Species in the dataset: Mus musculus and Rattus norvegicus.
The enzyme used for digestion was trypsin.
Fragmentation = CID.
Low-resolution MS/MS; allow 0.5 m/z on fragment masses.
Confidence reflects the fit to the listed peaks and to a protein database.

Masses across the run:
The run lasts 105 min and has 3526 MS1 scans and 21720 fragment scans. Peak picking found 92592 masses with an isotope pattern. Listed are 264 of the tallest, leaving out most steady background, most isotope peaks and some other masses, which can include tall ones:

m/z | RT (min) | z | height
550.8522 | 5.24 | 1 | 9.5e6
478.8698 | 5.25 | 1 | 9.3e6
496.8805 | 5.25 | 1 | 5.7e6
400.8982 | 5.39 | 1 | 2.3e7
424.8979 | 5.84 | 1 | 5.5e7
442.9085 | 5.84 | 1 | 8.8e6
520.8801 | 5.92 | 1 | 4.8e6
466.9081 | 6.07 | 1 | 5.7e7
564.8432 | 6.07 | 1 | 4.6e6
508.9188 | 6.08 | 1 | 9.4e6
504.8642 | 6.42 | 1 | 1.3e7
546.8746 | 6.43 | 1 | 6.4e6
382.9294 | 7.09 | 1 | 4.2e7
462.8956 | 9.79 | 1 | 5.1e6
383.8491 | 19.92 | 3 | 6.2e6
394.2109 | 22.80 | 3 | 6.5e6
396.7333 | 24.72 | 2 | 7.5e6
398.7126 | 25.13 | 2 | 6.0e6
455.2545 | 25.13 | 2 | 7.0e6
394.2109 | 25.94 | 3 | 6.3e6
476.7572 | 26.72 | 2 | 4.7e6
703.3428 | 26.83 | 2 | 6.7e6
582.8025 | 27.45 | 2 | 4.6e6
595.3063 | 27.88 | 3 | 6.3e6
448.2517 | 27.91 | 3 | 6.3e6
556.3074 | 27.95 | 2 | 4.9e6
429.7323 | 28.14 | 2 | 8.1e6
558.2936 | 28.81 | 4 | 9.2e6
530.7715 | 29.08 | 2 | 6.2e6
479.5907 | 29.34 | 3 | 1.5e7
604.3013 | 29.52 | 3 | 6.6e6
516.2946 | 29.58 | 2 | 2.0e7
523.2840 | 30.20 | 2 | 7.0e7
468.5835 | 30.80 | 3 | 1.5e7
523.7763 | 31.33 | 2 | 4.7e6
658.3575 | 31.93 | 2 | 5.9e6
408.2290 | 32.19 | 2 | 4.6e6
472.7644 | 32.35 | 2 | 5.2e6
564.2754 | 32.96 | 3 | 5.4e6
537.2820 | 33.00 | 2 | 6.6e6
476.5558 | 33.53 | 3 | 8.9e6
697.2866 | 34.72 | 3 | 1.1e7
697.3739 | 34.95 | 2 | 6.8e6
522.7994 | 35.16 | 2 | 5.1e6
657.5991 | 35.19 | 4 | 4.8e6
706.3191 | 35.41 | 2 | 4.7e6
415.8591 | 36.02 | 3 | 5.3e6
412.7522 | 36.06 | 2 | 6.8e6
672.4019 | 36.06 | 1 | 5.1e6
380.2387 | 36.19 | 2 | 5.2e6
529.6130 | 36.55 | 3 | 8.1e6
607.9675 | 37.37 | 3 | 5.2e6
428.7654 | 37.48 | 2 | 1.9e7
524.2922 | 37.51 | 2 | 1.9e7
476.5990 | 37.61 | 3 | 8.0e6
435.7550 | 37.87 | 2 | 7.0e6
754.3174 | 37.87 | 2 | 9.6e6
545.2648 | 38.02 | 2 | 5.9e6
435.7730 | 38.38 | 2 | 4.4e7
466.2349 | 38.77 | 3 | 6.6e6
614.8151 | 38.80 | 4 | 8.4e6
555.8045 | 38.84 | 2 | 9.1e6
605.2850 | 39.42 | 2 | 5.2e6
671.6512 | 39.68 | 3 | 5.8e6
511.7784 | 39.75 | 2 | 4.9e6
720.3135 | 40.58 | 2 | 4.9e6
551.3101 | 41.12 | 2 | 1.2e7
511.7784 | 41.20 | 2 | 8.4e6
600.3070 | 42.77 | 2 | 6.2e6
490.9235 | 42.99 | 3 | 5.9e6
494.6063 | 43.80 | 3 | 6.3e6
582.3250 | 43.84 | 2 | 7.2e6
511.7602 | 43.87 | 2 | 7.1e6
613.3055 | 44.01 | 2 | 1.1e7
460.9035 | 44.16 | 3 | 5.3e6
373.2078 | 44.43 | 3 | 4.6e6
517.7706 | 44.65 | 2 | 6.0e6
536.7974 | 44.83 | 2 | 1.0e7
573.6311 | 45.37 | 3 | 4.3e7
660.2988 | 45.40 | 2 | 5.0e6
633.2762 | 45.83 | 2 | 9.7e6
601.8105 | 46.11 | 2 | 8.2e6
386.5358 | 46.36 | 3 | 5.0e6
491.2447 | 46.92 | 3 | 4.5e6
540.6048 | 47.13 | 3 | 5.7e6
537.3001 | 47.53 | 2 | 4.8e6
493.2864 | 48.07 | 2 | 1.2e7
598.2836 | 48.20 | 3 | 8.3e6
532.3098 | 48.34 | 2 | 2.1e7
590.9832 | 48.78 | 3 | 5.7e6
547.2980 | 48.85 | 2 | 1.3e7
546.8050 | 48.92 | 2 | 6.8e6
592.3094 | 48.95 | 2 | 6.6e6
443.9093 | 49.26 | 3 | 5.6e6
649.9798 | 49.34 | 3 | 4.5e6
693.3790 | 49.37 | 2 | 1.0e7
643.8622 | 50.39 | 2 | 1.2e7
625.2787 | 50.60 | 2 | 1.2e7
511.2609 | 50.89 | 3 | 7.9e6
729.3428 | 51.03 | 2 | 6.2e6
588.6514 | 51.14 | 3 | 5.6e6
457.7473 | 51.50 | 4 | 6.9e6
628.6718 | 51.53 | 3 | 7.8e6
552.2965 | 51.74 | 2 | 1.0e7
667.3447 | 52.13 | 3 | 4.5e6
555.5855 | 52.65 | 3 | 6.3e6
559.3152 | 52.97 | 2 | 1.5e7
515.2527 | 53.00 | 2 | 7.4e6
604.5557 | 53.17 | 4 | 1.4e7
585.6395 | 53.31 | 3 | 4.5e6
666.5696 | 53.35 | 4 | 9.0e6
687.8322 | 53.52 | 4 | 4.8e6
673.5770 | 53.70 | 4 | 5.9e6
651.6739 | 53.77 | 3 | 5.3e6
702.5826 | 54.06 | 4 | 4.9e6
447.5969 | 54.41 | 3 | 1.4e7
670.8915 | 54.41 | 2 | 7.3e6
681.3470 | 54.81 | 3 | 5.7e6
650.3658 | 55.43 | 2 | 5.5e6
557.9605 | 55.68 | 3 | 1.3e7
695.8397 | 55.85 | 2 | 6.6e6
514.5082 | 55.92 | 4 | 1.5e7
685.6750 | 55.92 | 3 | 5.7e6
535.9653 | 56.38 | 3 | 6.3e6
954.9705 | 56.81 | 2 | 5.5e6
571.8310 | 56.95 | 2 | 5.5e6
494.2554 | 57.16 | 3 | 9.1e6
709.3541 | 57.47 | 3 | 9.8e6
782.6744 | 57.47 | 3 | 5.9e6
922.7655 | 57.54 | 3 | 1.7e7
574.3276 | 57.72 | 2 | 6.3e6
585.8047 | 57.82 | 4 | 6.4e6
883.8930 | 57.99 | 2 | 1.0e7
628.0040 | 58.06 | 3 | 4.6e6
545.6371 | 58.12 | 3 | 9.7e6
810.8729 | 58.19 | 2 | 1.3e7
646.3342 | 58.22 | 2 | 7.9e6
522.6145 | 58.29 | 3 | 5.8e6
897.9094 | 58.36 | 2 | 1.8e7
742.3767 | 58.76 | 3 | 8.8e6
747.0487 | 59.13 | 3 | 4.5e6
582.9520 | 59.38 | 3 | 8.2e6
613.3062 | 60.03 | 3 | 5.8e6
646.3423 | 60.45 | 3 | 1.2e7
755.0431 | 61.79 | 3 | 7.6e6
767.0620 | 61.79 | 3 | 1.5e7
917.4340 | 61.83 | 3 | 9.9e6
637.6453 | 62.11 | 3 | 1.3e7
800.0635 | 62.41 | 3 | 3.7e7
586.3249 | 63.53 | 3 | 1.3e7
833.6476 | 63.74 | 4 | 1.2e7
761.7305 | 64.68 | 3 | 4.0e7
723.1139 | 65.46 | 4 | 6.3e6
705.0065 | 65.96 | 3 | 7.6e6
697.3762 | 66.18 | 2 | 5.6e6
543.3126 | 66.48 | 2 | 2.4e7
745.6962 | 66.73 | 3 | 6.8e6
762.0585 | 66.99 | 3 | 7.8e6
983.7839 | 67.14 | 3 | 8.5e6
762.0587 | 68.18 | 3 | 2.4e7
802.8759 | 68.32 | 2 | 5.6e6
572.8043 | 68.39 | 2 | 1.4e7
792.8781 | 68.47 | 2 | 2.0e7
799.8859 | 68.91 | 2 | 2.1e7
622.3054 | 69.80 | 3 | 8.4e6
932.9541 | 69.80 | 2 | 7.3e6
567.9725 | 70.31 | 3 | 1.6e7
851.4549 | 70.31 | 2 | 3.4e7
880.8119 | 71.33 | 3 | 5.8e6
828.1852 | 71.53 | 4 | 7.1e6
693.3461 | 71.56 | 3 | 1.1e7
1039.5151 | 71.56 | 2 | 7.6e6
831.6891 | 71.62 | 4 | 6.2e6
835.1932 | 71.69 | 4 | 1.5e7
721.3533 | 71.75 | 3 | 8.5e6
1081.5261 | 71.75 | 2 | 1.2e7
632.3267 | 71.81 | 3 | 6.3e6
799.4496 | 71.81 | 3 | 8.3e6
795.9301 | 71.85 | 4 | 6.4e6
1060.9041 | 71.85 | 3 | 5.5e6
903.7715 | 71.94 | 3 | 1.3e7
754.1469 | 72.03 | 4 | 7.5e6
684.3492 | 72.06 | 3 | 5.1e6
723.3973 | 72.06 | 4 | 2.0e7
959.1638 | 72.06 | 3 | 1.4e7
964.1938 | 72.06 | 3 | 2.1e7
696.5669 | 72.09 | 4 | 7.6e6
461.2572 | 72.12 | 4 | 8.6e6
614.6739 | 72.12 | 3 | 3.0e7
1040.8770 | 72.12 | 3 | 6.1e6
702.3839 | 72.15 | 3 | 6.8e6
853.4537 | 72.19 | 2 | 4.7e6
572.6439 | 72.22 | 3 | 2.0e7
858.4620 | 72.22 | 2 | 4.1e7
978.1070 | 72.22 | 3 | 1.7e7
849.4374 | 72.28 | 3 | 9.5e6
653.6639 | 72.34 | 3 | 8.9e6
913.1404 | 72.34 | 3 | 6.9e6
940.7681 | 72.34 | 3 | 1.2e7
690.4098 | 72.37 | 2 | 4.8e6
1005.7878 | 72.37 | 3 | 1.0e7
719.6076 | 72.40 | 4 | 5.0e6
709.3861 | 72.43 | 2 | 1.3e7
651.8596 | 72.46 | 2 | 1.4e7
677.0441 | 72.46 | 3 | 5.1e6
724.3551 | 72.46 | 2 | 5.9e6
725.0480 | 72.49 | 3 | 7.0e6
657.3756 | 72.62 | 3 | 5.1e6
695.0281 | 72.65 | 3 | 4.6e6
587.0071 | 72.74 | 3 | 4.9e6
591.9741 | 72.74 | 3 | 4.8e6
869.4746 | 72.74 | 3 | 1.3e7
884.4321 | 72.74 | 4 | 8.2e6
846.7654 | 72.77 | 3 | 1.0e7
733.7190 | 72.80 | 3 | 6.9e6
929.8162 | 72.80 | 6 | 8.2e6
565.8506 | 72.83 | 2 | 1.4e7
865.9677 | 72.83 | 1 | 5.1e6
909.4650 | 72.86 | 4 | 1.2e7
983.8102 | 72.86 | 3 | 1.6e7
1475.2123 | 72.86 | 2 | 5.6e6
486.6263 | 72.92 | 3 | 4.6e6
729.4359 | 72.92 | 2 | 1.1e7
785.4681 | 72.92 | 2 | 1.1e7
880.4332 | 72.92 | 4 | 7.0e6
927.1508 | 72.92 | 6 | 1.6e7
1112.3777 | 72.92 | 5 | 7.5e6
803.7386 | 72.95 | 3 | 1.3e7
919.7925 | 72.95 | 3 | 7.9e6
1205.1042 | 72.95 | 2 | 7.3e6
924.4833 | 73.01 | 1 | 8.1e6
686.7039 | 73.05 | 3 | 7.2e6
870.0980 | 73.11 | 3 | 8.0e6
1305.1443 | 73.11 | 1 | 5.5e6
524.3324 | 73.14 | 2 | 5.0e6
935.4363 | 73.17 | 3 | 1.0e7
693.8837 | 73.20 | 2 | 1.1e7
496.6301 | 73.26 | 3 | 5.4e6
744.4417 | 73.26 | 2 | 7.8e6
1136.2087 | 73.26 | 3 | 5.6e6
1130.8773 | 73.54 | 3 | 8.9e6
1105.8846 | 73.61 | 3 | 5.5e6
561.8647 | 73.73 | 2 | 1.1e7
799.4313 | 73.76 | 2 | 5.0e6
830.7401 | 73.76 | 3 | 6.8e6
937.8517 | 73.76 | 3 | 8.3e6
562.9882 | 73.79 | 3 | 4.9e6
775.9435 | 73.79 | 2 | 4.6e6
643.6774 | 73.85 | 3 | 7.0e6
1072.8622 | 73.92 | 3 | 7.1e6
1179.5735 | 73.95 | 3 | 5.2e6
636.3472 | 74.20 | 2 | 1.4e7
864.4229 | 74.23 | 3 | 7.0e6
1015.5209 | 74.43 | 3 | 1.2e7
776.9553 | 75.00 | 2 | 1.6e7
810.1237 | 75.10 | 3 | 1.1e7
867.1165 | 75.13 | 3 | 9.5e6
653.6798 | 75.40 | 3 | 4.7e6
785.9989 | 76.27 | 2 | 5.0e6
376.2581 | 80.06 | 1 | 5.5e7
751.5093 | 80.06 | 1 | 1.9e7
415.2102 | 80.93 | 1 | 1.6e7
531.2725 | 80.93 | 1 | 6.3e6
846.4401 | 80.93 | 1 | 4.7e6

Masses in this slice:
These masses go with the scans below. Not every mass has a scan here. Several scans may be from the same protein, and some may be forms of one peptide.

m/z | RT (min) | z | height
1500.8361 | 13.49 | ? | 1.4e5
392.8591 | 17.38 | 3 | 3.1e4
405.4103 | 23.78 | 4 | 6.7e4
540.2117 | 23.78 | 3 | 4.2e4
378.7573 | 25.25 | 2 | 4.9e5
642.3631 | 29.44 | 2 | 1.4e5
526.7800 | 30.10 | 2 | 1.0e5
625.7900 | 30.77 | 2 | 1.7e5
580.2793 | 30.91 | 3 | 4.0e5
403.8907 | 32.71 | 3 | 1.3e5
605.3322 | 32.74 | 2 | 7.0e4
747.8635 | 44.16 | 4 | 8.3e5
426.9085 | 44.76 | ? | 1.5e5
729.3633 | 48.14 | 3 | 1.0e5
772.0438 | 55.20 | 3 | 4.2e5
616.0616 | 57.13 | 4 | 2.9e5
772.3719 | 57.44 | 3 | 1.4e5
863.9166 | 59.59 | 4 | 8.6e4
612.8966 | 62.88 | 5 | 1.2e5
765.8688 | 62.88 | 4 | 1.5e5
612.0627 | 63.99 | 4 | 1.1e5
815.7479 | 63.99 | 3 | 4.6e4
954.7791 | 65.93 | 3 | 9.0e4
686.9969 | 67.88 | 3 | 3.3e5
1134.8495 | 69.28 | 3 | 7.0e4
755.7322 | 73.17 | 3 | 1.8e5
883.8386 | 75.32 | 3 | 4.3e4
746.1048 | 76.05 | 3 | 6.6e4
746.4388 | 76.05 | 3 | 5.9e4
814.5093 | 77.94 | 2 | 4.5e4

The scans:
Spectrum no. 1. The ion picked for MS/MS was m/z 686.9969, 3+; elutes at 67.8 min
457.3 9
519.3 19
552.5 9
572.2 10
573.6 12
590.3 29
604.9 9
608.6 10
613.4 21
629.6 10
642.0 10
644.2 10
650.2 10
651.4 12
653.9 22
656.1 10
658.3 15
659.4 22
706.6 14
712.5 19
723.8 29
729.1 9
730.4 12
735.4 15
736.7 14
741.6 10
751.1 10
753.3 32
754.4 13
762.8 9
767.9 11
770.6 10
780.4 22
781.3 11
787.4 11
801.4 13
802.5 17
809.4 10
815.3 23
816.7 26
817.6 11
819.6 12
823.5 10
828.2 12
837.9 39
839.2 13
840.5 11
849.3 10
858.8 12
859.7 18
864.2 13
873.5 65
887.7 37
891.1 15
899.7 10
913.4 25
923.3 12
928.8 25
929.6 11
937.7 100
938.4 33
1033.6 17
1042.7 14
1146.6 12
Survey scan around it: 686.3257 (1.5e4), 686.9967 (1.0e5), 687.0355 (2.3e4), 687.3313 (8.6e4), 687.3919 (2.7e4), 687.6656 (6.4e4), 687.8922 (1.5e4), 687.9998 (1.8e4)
Ranking:
  AIEADIEKYIC[Carbamidomethyl]YADQTR: confident, 99%
Assignments: 519.3 = y4; 590.3 = y5; 613.4 = b6; 653.9 = b11++; 659.4 = y10++; 723.8 = y11++; 735.4 = b12++ or y6-H2O; 753.3 = y6; 754.4 = y6 isotope; 780.4 = y12++; 837.9 = y13++; 873.5 = y14++; 913.4 = y7; 937.7 = y15++; 1033.6 = b9; 1146.6 = b10

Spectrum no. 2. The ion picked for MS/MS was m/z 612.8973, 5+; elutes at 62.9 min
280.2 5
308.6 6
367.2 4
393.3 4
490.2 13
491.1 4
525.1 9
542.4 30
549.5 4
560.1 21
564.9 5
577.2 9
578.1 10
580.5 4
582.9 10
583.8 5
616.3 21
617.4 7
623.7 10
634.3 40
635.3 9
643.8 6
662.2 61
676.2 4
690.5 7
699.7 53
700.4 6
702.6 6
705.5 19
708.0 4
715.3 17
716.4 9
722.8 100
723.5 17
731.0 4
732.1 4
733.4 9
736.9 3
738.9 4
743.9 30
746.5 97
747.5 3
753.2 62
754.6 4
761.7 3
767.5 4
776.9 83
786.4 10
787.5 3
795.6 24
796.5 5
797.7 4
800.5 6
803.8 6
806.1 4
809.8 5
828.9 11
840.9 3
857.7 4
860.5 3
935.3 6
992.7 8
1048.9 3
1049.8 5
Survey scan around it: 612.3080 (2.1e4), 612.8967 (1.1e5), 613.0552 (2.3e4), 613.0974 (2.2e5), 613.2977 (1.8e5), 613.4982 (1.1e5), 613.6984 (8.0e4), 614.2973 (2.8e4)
Ranking:
  SRNDLIHAEEGEDRFVDLC[Carbamidomethyl]AVGSPFAR: confident, 99%
Assignments: 393.3 = y3; 490.2 = y4; 491.1 = y4 isotope; 560.1 = y5-NH3; 577.2 = y5; 616.3 = y6-H2O; 617.4 = y6-H2O isotope; 623.7 = b16+++; 634.3 = y6; 635.3 = y6 isotope; 662.2 = b17+++; 699.7 = b18+++; 715.3 = y7-H2O; 716.4 = y7-H2O isotope; 733.4 = y7; 753.2 = b19+++; 776.9 = b20+++; 786.4 = y8-H2O; 787.5 = y8-H2O isotope; 828.9 = b22+++; 992.7 = b17++; 1048.9 = b18++

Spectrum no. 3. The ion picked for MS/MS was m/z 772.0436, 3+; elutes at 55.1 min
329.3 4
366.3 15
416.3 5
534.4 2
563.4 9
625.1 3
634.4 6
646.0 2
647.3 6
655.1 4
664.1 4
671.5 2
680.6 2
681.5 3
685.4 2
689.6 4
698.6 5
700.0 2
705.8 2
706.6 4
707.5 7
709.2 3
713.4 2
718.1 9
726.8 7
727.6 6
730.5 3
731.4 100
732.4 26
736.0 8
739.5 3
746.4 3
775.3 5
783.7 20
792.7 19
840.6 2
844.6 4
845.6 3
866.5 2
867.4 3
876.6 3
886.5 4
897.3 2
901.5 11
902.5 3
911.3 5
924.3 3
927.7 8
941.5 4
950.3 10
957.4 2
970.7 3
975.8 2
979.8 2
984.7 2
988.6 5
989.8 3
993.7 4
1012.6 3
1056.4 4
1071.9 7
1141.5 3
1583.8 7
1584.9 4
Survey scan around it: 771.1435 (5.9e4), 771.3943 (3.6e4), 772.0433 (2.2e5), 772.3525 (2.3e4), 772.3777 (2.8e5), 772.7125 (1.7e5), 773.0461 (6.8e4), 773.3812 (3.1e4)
Ranking:
  TANSSPVHFAEGQSGLPAFSPGR: confident, 99%
Assignments: 329.3 = y3; 366.3 = y7++; 416.3 = y4; 563.4 = y5; 634.4 = y6; 664.1 = b13++; 707.5 = b14++; 713.4 = y7-H2O; 731.4 = y7; 732.4 = y7 isotope; 736.0 = b15++; 783.7 = b16-H2O++; 792.7 = b16++; 844.6 = y8; 876.6 = b18++; 901.5 = y9; 902.5 = y9 isotope; 927.7 = y18++; 941.5 = b9; 950.3 = b19++; 988.6 = y10; 989.8 = y10 isotope; 993.7 = b20++; 1012.6 = b10; 1141.5 = b11; 1583.8 = b16; 1584.9 = b16 isotope

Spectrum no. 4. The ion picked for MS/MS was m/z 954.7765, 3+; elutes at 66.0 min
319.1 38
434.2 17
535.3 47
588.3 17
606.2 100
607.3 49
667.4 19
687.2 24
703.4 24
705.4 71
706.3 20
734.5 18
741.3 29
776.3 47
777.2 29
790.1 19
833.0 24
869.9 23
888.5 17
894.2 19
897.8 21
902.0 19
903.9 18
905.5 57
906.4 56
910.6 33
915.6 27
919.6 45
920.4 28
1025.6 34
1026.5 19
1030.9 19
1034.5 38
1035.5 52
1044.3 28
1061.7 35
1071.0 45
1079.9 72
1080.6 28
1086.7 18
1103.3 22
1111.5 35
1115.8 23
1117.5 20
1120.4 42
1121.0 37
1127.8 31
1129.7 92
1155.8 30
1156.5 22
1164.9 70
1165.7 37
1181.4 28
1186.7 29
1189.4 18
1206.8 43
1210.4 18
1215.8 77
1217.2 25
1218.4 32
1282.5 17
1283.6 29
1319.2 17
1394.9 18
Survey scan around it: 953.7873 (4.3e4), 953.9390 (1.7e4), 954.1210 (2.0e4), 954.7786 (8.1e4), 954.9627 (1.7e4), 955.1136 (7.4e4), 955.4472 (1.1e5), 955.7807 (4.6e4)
Ranking:
  LDSEASAHTLPEDTLTFEEAVATN[Deamidated]SGR: fairly confident, 95%
Assignments: 319.1 = y3; 434.2 = y4; 535.3 = y5; 588.3 = y6-H2O; 606.2 = y6; 607.3 = y6 isotope; 705.4 = y7; 706.3 = y7 isotope; 734.5 = b14++; 776.3 = y8; 777.2 = y8 isotope; 888.5 = y9-NH3; 905.5 = y9; 919.6 = y17++; 1025.6 = b10; 1034.5 = y10; 1044.3 = b19++; 1079.9 = b20++; 1155.8 = b22-H2O++; 1164.9 = b22++; 1282.5 = y12

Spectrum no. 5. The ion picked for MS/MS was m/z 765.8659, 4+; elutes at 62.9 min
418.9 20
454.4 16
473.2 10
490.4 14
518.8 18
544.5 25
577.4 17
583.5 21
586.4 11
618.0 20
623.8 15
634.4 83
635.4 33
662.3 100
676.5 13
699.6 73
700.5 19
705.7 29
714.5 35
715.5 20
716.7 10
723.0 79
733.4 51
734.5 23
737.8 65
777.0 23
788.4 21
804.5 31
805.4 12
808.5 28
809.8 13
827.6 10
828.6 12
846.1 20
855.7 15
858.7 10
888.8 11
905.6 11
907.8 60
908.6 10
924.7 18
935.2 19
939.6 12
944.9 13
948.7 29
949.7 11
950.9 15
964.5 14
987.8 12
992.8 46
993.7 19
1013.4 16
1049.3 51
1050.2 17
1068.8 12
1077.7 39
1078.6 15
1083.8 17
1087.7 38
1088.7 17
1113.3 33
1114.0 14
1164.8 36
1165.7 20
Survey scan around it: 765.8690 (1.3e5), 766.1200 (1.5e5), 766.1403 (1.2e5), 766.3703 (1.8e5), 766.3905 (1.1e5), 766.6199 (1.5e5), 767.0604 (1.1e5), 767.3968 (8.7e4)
The same neutral mass as scan 2, at another charge and at about the same time. Recurring here: scan 2's b17++, b17+++, b18++, y4, y5, y6 and y7.
Ranking:
  SRNDLIHAEEGEDRFVDLC[Carbamidomethyl]AVGSPFAR: confident, 99%
Assignments: 418.9 = b7++; 454.4 = b8++; 473.2 = b4; 490.4 = y4; 518.8 = b9++; 577.4 = y5; 583.5 = b10++; 586.4 = b5; 634.4 = y6; 635.4 = y6 isotope; 662.3 = b17+++; 676.5 = b12++; 699.6 = b6; 700.5 = b6 isotope; 733.4 = y7; 734.5 = y7 isotope; 804.5 = y8; 805.4 = y8 isotope; 855.7 = y15++; 907.8 = b8; 908.6 = b8 isotope; 935.2 = b16++; 948.7 = y17++; 964.5 = y9; 992.8 = b17++; 1013.4 = y18++; 1049.3 = b18++; 1077.7 = y10 or y19++; 1113.3 = y20++; 1164.8 = b20++

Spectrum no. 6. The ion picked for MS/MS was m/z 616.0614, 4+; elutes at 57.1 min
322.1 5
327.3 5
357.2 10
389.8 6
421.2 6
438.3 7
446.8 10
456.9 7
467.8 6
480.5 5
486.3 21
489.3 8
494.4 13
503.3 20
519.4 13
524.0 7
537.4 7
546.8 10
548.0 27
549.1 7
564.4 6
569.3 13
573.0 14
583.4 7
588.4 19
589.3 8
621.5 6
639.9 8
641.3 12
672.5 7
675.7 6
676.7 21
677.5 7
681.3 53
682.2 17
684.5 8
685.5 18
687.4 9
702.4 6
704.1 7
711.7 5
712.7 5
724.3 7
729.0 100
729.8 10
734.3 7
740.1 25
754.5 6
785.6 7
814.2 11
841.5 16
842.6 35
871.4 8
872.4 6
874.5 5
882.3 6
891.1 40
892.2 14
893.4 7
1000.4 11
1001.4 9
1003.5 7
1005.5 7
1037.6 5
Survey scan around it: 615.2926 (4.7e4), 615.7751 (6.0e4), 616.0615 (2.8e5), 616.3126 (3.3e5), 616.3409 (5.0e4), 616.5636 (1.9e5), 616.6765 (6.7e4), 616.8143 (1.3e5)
Ranking:
  DQTHQAPGGLSQM[Oxidation]GPVSLFHPLK: confident, 99%
Assignments: 357.2 = y3; 421.2 = y7++; 446.8 = b9++; 486.3 = y13+++; 494.4 = y4 or b10-H2O++; 503.3 = b10++; 519.4 = y9++; 546.8 = b11++; 548.0 = y10++; 621.5 = y11++; 641.3 = y5; 681.3 = b6; 682.2 = b6 isotope; 684.5 = b13++; 685.5 = y12++; 729.0 = y13++; 740.1 = y21+++; 754.5 = y6; 785.6 = y14++; 814.2 = y15++; 841.5 = y7; 842.6 = y16++; 891.1 = y17++; 1005.5 = b10; 1037.6 = y9

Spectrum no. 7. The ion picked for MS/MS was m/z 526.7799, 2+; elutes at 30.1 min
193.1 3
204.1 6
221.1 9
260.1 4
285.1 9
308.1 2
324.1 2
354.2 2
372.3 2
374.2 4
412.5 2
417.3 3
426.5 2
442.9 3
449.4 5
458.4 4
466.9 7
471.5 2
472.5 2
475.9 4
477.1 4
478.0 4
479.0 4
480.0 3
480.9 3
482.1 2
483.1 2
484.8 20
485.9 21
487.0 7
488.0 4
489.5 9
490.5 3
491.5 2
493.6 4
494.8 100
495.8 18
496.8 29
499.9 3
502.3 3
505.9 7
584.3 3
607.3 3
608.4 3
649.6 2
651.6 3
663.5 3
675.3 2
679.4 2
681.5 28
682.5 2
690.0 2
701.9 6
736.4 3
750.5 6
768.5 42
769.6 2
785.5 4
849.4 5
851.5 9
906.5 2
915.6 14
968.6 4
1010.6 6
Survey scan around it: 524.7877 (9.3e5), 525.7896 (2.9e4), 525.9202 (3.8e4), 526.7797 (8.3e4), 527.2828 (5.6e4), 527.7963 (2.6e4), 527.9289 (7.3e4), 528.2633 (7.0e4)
Ranking:
  HM[Oxidation]SPPLGLGK: confident, 99%
Assignments: 204.1 = y2; 285.1 = b2; 354.2 = b3-H2O; 372.3 = b3; 374.2 = y4; 584.3 = y6; 679.4 = b6; 681.5 = y7; 682.5 = y7 isotope; 736.4 = b7; 750.5 = y8-H2O; 768.5 = y8; 769.6 = y8 isotope; 849.4 = b8; 906.5 = b9; 915.6 = y9

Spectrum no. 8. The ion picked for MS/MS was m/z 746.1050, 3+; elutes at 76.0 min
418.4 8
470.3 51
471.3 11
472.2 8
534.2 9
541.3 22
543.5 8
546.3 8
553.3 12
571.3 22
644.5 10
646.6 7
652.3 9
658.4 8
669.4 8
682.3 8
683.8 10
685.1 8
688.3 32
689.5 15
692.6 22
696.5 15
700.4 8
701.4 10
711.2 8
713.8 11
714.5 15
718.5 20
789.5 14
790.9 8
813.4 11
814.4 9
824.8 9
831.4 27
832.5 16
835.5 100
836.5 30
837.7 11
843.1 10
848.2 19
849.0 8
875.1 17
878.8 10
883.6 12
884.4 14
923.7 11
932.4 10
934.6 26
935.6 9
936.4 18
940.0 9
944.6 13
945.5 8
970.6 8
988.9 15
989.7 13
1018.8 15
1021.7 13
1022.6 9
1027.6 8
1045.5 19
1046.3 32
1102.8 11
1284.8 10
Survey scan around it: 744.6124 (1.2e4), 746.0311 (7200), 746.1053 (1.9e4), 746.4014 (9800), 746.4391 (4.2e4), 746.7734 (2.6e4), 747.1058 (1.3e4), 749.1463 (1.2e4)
Ranking:
  VTGTLVFILTGLSVFM[Oxidation]APILK: confident, 99%
Assignments: 418.4 = y7++; 470.3 = y4; 471.3 = y4 isotope; 541.3 = y5; 553.3 = b6-H2O; 571.3 = b6; 688.3 = y6; 689.5 = y6 isotope; 692.6 = b14-H2O++; 700.4 = b7-H2O; 701.4 = b14++; 718.5 = b7; 813.4 = b8-H2O; 831.4 = b8; 832.5 = b8 isotope; 835.5 = y7; 836.5 = y7 isotope; 849.0 = b16++; 875.1 = b17-H2O++; 923.7 = b18-H2O++; 932.4 = b18++; 934.6 = y8; 935.6 = y8 isotope; 940.0 = y17++; 944.6 = b9; 945.5 = b9 isotope; 1018.8 = y19++; 1021.7 = y9; 1022.6 = y9 isotope; 1027.6 = b10-H2O; 1045.5 = b20++ or b10; 1102.8 = b11

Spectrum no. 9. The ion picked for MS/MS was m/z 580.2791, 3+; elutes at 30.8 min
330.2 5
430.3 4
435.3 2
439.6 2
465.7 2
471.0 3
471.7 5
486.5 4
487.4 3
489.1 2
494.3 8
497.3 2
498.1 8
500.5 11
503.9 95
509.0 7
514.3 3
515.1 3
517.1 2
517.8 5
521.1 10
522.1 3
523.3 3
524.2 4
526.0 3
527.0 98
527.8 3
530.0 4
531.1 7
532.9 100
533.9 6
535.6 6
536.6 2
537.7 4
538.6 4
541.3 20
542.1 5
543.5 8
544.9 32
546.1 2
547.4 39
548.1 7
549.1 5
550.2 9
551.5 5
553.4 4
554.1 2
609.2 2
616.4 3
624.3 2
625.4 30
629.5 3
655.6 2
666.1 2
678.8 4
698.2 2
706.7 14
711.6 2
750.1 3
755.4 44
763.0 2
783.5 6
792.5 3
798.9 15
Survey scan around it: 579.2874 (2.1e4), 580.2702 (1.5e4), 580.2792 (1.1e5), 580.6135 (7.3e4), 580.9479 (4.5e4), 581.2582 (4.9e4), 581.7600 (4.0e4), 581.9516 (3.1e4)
Ranking: unidentified

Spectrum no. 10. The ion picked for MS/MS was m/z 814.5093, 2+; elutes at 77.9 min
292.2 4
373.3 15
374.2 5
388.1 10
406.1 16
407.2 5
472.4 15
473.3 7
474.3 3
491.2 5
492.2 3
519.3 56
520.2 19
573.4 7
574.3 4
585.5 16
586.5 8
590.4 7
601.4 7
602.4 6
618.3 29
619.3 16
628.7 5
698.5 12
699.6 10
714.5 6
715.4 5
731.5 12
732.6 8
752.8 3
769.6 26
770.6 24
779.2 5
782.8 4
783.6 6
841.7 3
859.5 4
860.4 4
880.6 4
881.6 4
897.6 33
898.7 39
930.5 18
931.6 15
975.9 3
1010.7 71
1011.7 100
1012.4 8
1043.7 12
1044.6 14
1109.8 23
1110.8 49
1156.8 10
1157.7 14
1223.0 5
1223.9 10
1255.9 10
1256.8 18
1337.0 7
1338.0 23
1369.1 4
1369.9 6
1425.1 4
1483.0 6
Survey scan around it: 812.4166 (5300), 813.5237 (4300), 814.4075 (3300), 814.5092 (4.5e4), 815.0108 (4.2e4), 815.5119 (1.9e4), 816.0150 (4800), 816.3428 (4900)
Ranking: unknown

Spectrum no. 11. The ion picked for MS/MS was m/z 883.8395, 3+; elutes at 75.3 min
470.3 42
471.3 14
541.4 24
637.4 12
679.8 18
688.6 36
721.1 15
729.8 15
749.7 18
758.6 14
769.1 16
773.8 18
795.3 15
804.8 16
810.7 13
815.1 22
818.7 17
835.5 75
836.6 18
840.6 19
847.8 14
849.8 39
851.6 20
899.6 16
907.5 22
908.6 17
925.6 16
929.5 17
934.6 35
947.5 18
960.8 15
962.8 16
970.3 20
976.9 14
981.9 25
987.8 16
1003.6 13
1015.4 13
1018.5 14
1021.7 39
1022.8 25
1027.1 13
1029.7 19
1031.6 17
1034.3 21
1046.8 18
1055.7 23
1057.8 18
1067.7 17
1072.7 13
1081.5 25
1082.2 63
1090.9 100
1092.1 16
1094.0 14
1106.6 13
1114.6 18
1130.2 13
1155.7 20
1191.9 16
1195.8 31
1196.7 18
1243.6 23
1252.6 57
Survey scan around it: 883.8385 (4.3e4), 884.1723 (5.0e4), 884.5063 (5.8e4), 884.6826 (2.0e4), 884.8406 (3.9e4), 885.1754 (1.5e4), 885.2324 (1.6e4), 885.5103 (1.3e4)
Relative to scan 8, the neutral mass is about 413.20 Da heavier. Recurring here: scan 8's y4, y5, y6, y7, y8 and y9.
Ranking:
  EQRVTGTLVFILTGLSVFM[Oxidation]APILK: confident, 99%
Assignments: 470.3 = y4; 471.3 = y4 isotope; 541.4 = y5; 688.6 = y6; 721.1 = b13-H2O++; 758.6 = b14++; 815.1 = b15++; 835.5 = y7; 836.6 = y7 isotope; 934.6 = y8; 1003.6 = y9-H2O; 1021.7 = y9; 1022.8 = y9 isotope; 1090.9 = b20++; 1195.8 = b22++; 1252.6 = b23++

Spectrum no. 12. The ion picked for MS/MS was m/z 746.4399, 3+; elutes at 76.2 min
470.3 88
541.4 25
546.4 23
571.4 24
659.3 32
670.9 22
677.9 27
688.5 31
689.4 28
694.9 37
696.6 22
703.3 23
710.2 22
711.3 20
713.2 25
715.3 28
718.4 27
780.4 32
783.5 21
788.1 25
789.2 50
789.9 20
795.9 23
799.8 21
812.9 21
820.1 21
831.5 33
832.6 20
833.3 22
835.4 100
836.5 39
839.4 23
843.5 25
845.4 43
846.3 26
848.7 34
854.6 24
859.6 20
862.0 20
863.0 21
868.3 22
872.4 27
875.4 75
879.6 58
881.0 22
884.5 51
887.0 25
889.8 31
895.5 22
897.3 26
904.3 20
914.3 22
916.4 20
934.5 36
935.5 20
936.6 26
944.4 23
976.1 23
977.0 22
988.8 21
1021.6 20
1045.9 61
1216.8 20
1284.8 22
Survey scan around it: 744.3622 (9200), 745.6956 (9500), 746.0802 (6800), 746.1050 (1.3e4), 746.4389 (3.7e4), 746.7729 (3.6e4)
Ranking:
  VTGTLVFILTGLSVFM[Oxidation]APILK as its M+1 isotope: confident, 99%
Assignments: 470.3 = y4; 541.4 = y5; 571.4 = b6; 688.5 = y6; 718.4 = b7; 831.5 = b8; 832.6 = b8 isotope; 835.4 = y7; 836.5 = y7 isotope; 848.7 = b16++; 934.5 = y8; 935.5 = y8 isotope; 1021.6 = y9; 1045.9 = b20++; 1284.8 = b13-H2O

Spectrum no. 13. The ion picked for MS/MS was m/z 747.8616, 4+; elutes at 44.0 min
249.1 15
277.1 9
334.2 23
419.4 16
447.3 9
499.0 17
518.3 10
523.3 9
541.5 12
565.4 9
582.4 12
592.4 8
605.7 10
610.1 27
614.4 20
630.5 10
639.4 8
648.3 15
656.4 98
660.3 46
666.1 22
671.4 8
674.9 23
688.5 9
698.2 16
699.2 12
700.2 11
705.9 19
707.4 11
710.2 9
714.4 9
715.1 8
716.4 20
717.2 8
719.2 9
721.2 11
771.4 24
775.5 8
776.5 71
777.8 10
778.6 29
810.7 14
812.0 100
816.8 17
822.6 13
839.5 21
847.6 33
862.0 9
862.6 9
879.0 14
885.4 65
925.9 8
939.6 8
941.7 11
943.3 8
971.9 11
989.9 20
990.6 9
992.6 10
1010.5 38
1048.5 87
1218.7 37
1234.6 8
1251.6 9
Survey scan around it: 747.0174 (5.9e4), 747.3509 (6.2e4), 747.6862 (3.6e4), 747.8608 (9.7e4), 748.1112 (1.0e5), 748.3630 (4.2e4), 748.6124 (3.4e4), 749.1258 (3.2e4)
Ranking:
  GPSLSVDPEGAPSTAAGPGLPHGEGSTAC[Carbamidomethyl]RR: fairly confident, 90%
Assignments: 523.3 = b6-H2O; 614.4 = y11++; 656.4 = b7; 660.3 = y20+++; 674.9 = b15-H2O++; 776.5 = y15++; 778.6 = y24+++; 812.0 = y16++; 847.6 = y17++; 879.0 = y27+++; 939.6 = b10; 941.7 = y19++; 992.6 = b11-H2O; 1010.5 = b11

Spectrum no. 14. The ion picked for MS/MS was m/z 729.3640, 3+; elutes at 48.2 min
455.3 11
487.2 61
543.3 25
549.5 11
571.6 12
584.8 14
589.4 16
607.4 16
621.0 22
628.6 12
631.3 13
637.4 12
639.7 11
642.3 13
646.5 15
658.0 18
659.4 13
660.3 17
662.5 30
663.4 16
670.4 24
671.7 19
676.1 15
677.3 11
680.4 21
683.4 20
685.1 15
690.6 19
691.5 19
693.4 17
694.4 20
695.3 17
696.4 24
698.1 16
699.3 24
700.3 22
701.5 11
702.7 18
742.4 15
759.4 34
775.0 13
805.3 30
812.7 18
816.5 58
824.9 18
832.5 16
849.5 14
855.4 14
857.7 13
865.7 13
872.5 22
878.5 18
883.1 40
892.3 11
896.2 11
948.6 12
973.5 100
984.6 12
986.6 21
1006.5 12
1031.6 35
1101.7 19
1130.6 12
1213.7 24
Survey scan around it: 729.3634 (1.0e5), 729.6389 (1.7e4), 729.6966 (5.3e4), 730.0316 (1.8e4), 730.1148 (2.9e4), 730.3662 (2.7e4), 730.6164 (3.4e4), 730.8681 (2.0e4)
Ranking:
  SNC[Carbamidomethyl]NVAIINVGAPAAGM[Oxidation]NAAVR: fairly confident, 90%
Assignments: 487.2 = y10++; 607.4 = b12++; 658.0 = y14++; 659.4 = y6-H2O; 691.5 = b14++; 742.4 = b7-NH3; 759.4 = b7; 805.3 = y8; 872.5 = b8; 973.5 = y10; 986.6 = b9; 1006.5 = b21++; 1101.7 = y12; 1213.7 = b12

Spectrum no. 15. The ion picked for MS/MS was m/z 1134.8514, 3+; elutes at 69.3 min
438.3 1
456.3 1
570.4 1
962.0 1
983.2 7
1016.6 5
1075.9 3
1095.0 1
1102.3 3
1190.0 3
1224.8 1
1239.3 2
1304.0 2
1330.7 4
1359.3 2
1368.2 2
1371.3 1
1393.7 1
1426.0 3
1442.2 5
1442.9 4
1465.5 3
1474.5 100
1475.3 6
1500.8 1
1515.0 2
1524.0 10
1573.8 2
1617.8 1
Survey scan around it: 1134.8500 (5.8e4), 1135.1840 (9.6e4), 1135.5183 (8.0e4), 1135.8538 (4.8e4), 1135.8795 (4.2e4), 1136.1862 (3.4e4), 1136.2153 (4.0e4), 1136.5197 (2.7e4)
Ranking:
  GLSVVPDEEVIDM[Oxidation]YEGSHVPLEQM[Oxidation]SDFYGK: fairly confident, 90%
Assignments: 456.3 = b5; 983.2 = y25+++; 1075.9 = y18++; 1102.3 = y9-H2O; 1190.0 = y20++; 1304.0 = y22++; 1330.7 = y11; 1426.0 = y24++; 1474.5 = y25++; 1524.0 = y26++

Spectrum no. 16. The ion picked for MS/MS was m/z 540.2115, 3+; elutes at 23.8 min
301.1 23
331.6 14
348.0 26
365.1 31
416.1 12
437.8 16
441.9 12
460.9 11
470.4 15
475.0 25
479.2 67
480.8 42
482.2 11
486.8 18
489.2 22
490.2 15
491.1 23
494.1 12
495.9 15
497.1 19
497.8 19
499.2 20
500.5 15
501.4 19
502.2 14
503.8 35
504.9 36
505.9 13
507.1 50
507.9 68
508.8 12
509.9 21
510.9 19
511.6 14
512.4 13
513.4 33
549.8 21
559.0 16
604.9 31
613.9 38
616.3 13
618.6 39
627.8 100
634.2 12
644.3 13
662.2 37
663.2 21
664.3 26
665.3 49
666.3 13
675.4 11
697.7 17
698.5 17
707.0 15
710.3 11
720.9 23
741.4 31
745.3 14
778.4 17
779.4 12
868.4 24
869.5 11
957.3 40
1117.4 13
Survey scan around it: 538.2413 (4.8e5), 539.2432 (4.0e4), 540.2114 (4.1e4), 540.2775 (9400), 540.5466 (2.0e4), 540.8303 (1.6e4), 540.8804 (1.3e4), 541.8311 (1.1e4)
Ranking:
  HSYHHPDQDHWC[Carbamidomethyl]: confident, 99%
Assignments: 331.6 = b5++; 365.1 = y2; 437.8 = b7++; 479.2 = y7++; 502.2 = y3; 616.3 = y9++; 627.8 = b10++; 644.3 = b5-H2O; 662.2 = b5; 663.2 = b5 isotope; 697.7 = y10++; 720.9 = b11++; 741.4 = y11++; 745.3 = y5; 957.3 = y7; 1117.4 = b9

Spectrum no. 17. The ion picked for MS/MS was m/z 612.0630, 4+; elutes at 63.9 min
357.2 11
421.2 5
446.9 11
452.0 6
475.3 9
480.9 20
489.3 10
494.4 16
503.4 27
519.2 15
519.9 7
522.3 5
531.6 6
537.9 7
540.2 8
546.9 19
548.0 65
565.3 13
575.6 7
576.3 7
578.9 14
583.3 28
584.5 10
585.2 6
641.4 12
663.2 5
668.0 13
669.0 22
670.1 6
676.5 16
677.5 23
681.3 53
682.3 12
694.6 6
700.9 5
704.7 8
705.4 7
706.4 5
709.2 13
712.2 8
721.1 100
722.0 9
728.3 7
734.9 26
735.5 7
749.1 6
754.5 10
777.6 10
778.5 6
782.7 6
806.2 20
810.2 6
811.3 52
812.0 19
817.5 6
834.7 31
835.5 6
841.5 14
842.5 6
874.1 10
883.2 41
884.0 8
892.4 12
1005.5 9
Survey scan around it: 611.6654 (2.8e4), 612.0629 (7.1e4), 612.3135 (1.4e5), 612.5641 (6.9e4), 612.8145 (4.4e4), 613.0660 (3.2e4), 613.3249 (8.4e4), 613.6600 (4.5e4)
Compared with scan 6, this peptide measures about 15.99 Da lighter. Recurring here: scan 6's b10, b10++, b11++, y3, y5, y6, y7 and y10++. Moved by the same mass, divided by the ion's charge: scan 6's b13++ to 676.5, y12++ to 677.5, y13++ to 721.1, y15++ to 806.2, y16++ to 834.7.
Ranking:
  DQTHQAPGGLSQMGPVSLFHPLK: confident, 99%
Assignments: 357.2 = y3; 446.9 = b9++; 494.4 = y4; 503.4 = b10++; 546.9 = b11++; 548.0 = y10++; 641.4 = y5; 663.2 = b6-H2O; 676.5 = b13++; 677.5 = y12++; 681.3 = b6; 682.3 = b6 isotope; 704.7 = b14++; 721.1 = y13++; 734.9 = y21+++; 754.5 = y6; 777.6 = y14++ or y22+++; 806.2 = y15++; 834.7 = y16++; 841.5 = y7; 842.5 = y7 isotope; 883.2 = y17++; 892.4 = b9; 1005.5 = b10

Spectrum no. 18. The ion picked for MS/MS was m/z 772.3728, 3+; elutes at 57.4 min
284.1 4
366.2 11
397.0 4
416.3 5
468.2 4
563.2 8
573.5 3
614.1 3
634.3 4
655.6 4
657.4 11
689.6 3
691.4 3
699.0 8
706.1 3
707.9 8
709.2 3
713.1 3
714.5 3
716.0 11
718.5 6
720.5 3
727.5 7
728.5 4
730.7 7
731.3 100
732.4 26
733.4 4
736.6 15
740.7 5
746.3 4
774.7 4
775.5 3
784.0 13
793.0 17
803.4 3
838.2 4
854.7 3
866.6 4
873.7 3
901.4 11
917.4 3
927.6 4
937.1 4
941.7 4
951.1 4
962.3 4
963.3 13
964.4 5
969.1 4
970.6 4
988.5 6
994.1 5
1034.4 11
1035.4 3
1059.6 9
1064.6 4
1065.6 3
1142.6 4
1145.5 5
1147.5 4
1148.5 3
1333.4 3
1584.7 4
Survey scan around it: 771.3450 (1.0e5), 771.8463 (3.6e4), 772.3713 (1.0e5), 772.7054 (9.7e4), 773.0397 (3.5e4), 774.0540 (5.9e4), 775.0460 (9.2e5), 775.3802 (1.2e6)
Relative to scan 3, the neutral mass is about 0.99 Da heavier. Shared peaks include that scan's y4, y5, y6, y7, y7++, y9, y10 and y18++.
Ranking:
  TAN[Deamidated]SSPVHFAEGQSGLPAFSPGR: leaning, 65%
  TANSSPVHFAEGQ[Deamidated]SGLPAFSPGR: doubtful, 15%
Too few site-determining ions to place the modification firmly.
Assignments (first sequence): 366.2 = y7++; 416.3 = y4; 563.2 = y5; 634.3 = y6; 707.9 = b14++; 731.3 = y7; 732.4 = y7 isotope; 736.6 = b15++; 784.0 = b16-H2O++; 793.0 = b16++; 901.4 = y9; 927.6 = y18++; 988.5 = y10; 994.1 = b20++; 1142.6 = b11; 1584.7 = b16

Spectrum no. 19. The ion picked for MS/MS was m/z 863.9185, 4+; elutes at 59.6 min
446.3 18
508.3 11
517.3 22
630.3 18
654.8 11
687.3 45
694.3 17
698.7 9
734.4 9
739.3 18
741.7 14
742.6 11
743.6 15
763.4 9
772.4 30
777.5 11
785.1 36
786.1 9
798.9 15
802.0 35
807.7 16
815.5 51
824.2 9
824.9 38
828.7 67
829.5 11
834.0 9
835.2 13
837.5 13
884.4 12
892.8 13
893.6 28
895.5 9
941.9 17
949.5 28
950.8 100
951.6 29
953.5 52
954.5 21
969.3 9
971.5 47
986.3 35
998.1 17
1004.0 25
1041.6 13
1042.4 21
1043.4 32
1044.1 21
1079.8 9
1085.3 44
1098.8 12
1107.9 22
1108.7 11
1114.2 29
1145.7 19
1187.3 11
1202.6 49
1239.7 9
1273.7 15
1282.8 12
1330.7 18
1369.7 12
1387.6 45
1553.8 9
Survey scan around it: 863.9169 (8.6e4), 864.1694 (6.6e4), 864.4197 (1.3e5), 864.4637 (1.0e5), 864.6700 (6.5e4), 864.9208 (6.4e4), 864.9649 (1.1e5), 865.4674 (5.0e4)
Ranking:
  ISENYSDKSDVEN[Deamidated]ADESSSSILKPLISPAAER: tentative, 55%
  ISEN[Deamidated]YSDKSDVENADESSSSILKPLISPAAER: doubtful, 25%
Too few site-determining ions to place the modification firmly.
Assignments (first sequence): 446.3 = y4; 630.3 = y6; 694.3 = b6; 739.3 = y21+++; 741.7 = y14++ or b13++; 743.6 = y7; 772.4 = y22+++; 777.5 = b14++; 785.1 = y15++; 828.7 = y16++; 835.2 = b15++; 950.8 = y18++; 953.5 = y9; 954.5 = y9 isotope; 986.3 = y19++ or b18++; 1004.0 = y28+++; 1043.4 = y20++; 1085.3 = y30+++; 1114.2 = y31+++

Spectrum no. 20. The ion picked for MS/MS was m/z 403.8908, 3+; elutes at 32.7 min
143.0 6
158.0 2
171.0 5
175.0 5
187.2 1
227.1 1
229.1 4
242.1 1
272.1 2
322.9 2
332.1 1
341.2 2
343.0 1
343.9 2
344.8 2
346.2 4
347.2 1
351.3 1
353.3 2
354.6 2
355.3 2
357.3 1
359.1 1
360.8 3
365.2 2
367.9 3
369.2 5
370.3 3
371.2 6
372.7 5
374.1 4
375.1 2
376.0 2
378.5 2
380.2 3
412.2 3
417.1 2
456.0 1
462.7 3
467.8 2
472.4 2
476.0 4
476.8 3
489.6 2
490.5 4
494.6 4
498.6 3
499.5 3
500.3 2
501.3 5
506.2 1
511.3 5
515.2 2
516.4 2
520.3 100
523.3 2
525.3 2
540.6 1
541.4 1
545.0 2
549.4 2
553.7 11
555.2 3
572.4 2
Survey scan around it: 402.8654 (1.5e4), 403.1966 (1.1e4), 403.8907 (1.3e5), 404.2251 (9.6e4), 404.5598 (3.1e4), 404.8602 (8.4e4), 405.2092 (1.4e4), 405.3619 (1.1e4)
Ranking:
  GLSEHNALLQK: confident, 98%
Assignments: 171.0 = b2; 501.3 = y4; 520.3 = y9++; 572.4 = y5

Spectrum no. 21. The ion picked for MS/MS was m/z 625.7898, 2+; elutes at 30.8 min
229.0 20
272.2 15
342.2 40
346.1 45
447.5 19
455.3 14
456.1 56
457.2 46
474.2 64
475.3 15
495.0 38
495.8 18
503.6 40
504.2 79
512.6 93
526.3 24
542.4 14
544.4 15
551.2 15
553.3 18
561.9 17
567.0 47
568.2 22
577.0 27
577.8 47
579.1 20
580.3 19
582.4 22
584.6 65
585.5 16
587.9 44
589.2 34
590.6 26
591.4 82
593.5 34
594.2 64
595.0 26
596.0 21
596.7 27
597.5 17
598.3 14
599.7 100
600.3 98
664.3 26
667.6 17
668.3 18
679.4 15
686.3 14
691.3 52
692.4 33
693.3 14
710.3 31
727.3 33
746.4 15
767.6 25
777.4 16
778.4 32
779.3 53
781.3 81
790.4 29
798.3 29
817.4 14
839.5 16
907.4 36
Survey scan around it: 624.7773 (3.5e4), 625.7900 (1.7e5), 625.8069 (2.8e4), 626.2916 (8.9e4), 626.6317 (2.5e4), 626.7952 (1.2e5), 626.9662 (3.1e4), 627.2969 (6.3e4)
Ranking: no reliable match

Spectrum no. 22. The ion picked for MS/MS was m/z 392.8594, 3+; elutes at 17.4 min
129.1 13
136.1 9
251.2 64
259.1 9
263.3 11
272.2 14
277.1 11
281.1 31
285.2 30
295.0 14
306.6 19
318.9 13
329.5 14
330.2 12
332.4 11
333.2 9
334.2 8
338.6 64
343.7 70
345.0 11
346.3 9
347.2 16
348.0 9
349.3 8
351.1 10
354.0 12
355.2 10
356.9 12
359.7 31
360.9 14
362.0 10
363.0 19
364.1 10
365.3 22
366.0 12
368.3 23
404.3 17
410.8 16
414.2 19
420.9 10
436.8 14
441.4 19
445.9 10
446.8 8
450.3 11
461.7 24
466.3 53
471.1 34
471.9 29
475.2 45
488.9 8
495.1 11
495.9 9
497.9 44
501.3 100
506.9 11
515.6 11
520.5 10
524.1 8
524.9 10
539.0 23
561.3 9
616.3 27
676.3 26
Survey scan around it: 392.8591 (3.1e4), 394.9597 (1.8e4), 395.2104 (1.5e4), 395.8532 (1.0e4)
Ranking:
  RQEM[Oxidation]DPGLSK: confident, 99%
Assignments: 129.1 = a1 or y1-H2O; 251.2 = y5++; 281.1 = b4++; 285.2 = b2; 338.6 = b5++; 347.2 = y3; 404.3 = y4; 414.2 = b3; 501.3 = y5; 561.3 = b4; 616.3 = y6; 676.3 = b5

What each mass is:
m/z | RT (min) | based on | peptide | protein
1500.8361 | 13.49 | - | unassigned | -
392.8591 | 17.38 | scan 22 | RQEM[Oxidation]DPGLSK | Sorbs2
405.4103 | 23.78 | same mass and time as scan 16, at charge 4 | HSYHHPDQDHWC[Carbamidomethyl] | Cacna1b
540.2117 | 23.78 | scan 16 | HSYHHPDQDHWC[Carbamidomethyl] | Cacna1b
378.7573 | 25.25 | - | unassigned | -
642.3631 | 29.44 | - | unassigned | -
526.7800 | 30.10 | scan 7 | HM[Oxidation]SPPLGLGK | Cacna1b
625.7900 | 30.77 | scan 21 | unassigned | -
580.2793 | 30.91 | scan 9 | unassigned | -
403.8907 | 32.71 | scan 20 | GLSEHNALLQK | Cacna1b
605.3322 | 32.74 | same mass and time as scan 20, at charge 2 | GLSEHNALLQK | Cacna1b
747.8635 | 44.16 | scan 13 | GPSLSVDPEGAPSTAAGPGLPHGEGSTAC[Carbamidomethyl]RR | Cacna1b
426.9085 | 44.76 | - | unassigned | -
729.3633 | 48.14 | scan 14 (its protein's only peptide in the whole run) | SNC[Carbamidomethyl]NVAIINVGAPAAGM[Oxidation]NAAVR | Pfkp (rests on one peptide)
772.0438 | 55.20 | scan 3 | TANSSPVHFAEGQSGLPAFSPGR | Cacna1b
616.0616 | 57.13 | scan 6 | DQTHQAPGGLSQM[Oxidation]GPVSLFHPLK | Cacna1b
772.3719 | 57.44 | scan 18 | TAN[Deamidated]SSPVHFAEGQSGLPAFSPGR (uncertain) | Cacna1b, if the peptide is right
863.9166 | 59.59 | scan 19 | ISENYSDKSDVEN[Deamidated]ADESSSSILKPLISPAAER (uncertain) | Slc4a4, if the peptide is right
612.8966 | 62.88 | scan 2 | SRNDLIHAEEGEDRFVDLC[Carbamidomethyl]AVGSPFAR | Cacna1b
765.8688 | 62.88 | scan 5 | SRNDLIHAEEGEDRFVDLC[Carbamidomethyl]AVGSPFAR | Cacna1b
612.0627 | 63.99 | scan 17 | DQTHQAPGGLSQMGPVSLFHPLK | Cacna1b
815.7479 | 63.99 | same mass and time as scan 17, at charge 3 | DQTHQAPGGLSQMGPVSLFHPLK | Cacna1b
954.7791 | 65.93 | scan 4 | LDSEASAHTLPEDTLTFEEAVATN[Deamidated]SGR | Cacna1b
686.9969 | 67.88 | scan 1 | AIEADIEKYIC[Carbamidomethyl]YADQTR | Nt5dc3
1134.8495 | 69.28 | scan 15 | GLSVVPDEEVIDM[Oxidation]YEGSHVPLEQM[Oxidation]SDFYGK | Nt5dc3
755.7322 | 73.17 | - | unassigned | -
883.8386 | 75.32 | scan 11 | EQRVTGTLVFILTGLSVFM[Oxidation]APILK | Slc4a4
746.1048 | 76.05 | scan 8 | VTGTLVFILTGLSVFM[Oxidation]APILK | Slc4a4
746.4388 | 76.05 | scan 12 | VTGTLVFILTGLSVFM[Oxidation]APILK as its M+1 isotope | Slc4a4
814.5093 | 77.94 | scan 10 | unassigned | -

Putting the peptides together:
- Scans 1 and 15: 2 peptides of 5'-nucleotidase domain-containing protein 3 (Nt5dc3, Q3UHB1). These scans cover residues 174-203 and 264-280 of its 546 residues.
- Scans 2, 3, 4, 5, 6, 7, 13, 16, 17 and 20: 8 peptides of Voltage-dependent N-type calcium channel subunit alpha-1B (Cacna1b, O55017). These scans cover residues 424-450, 1746-1755, 1863-1885, 2060-2090, 2193-2215, 2219-2229, 2252-2278 and 2316-2327 of its 2327 residues. Scan 18 may belong here too.
- Scans 8, 11 and 12: 2 peptides of Electrogenic sodium bicarbonate cotransporter 1 (Slc4a4, O88343). These scans cover residues 875-898 of its 1079 residues. Scan 19 may belong here too.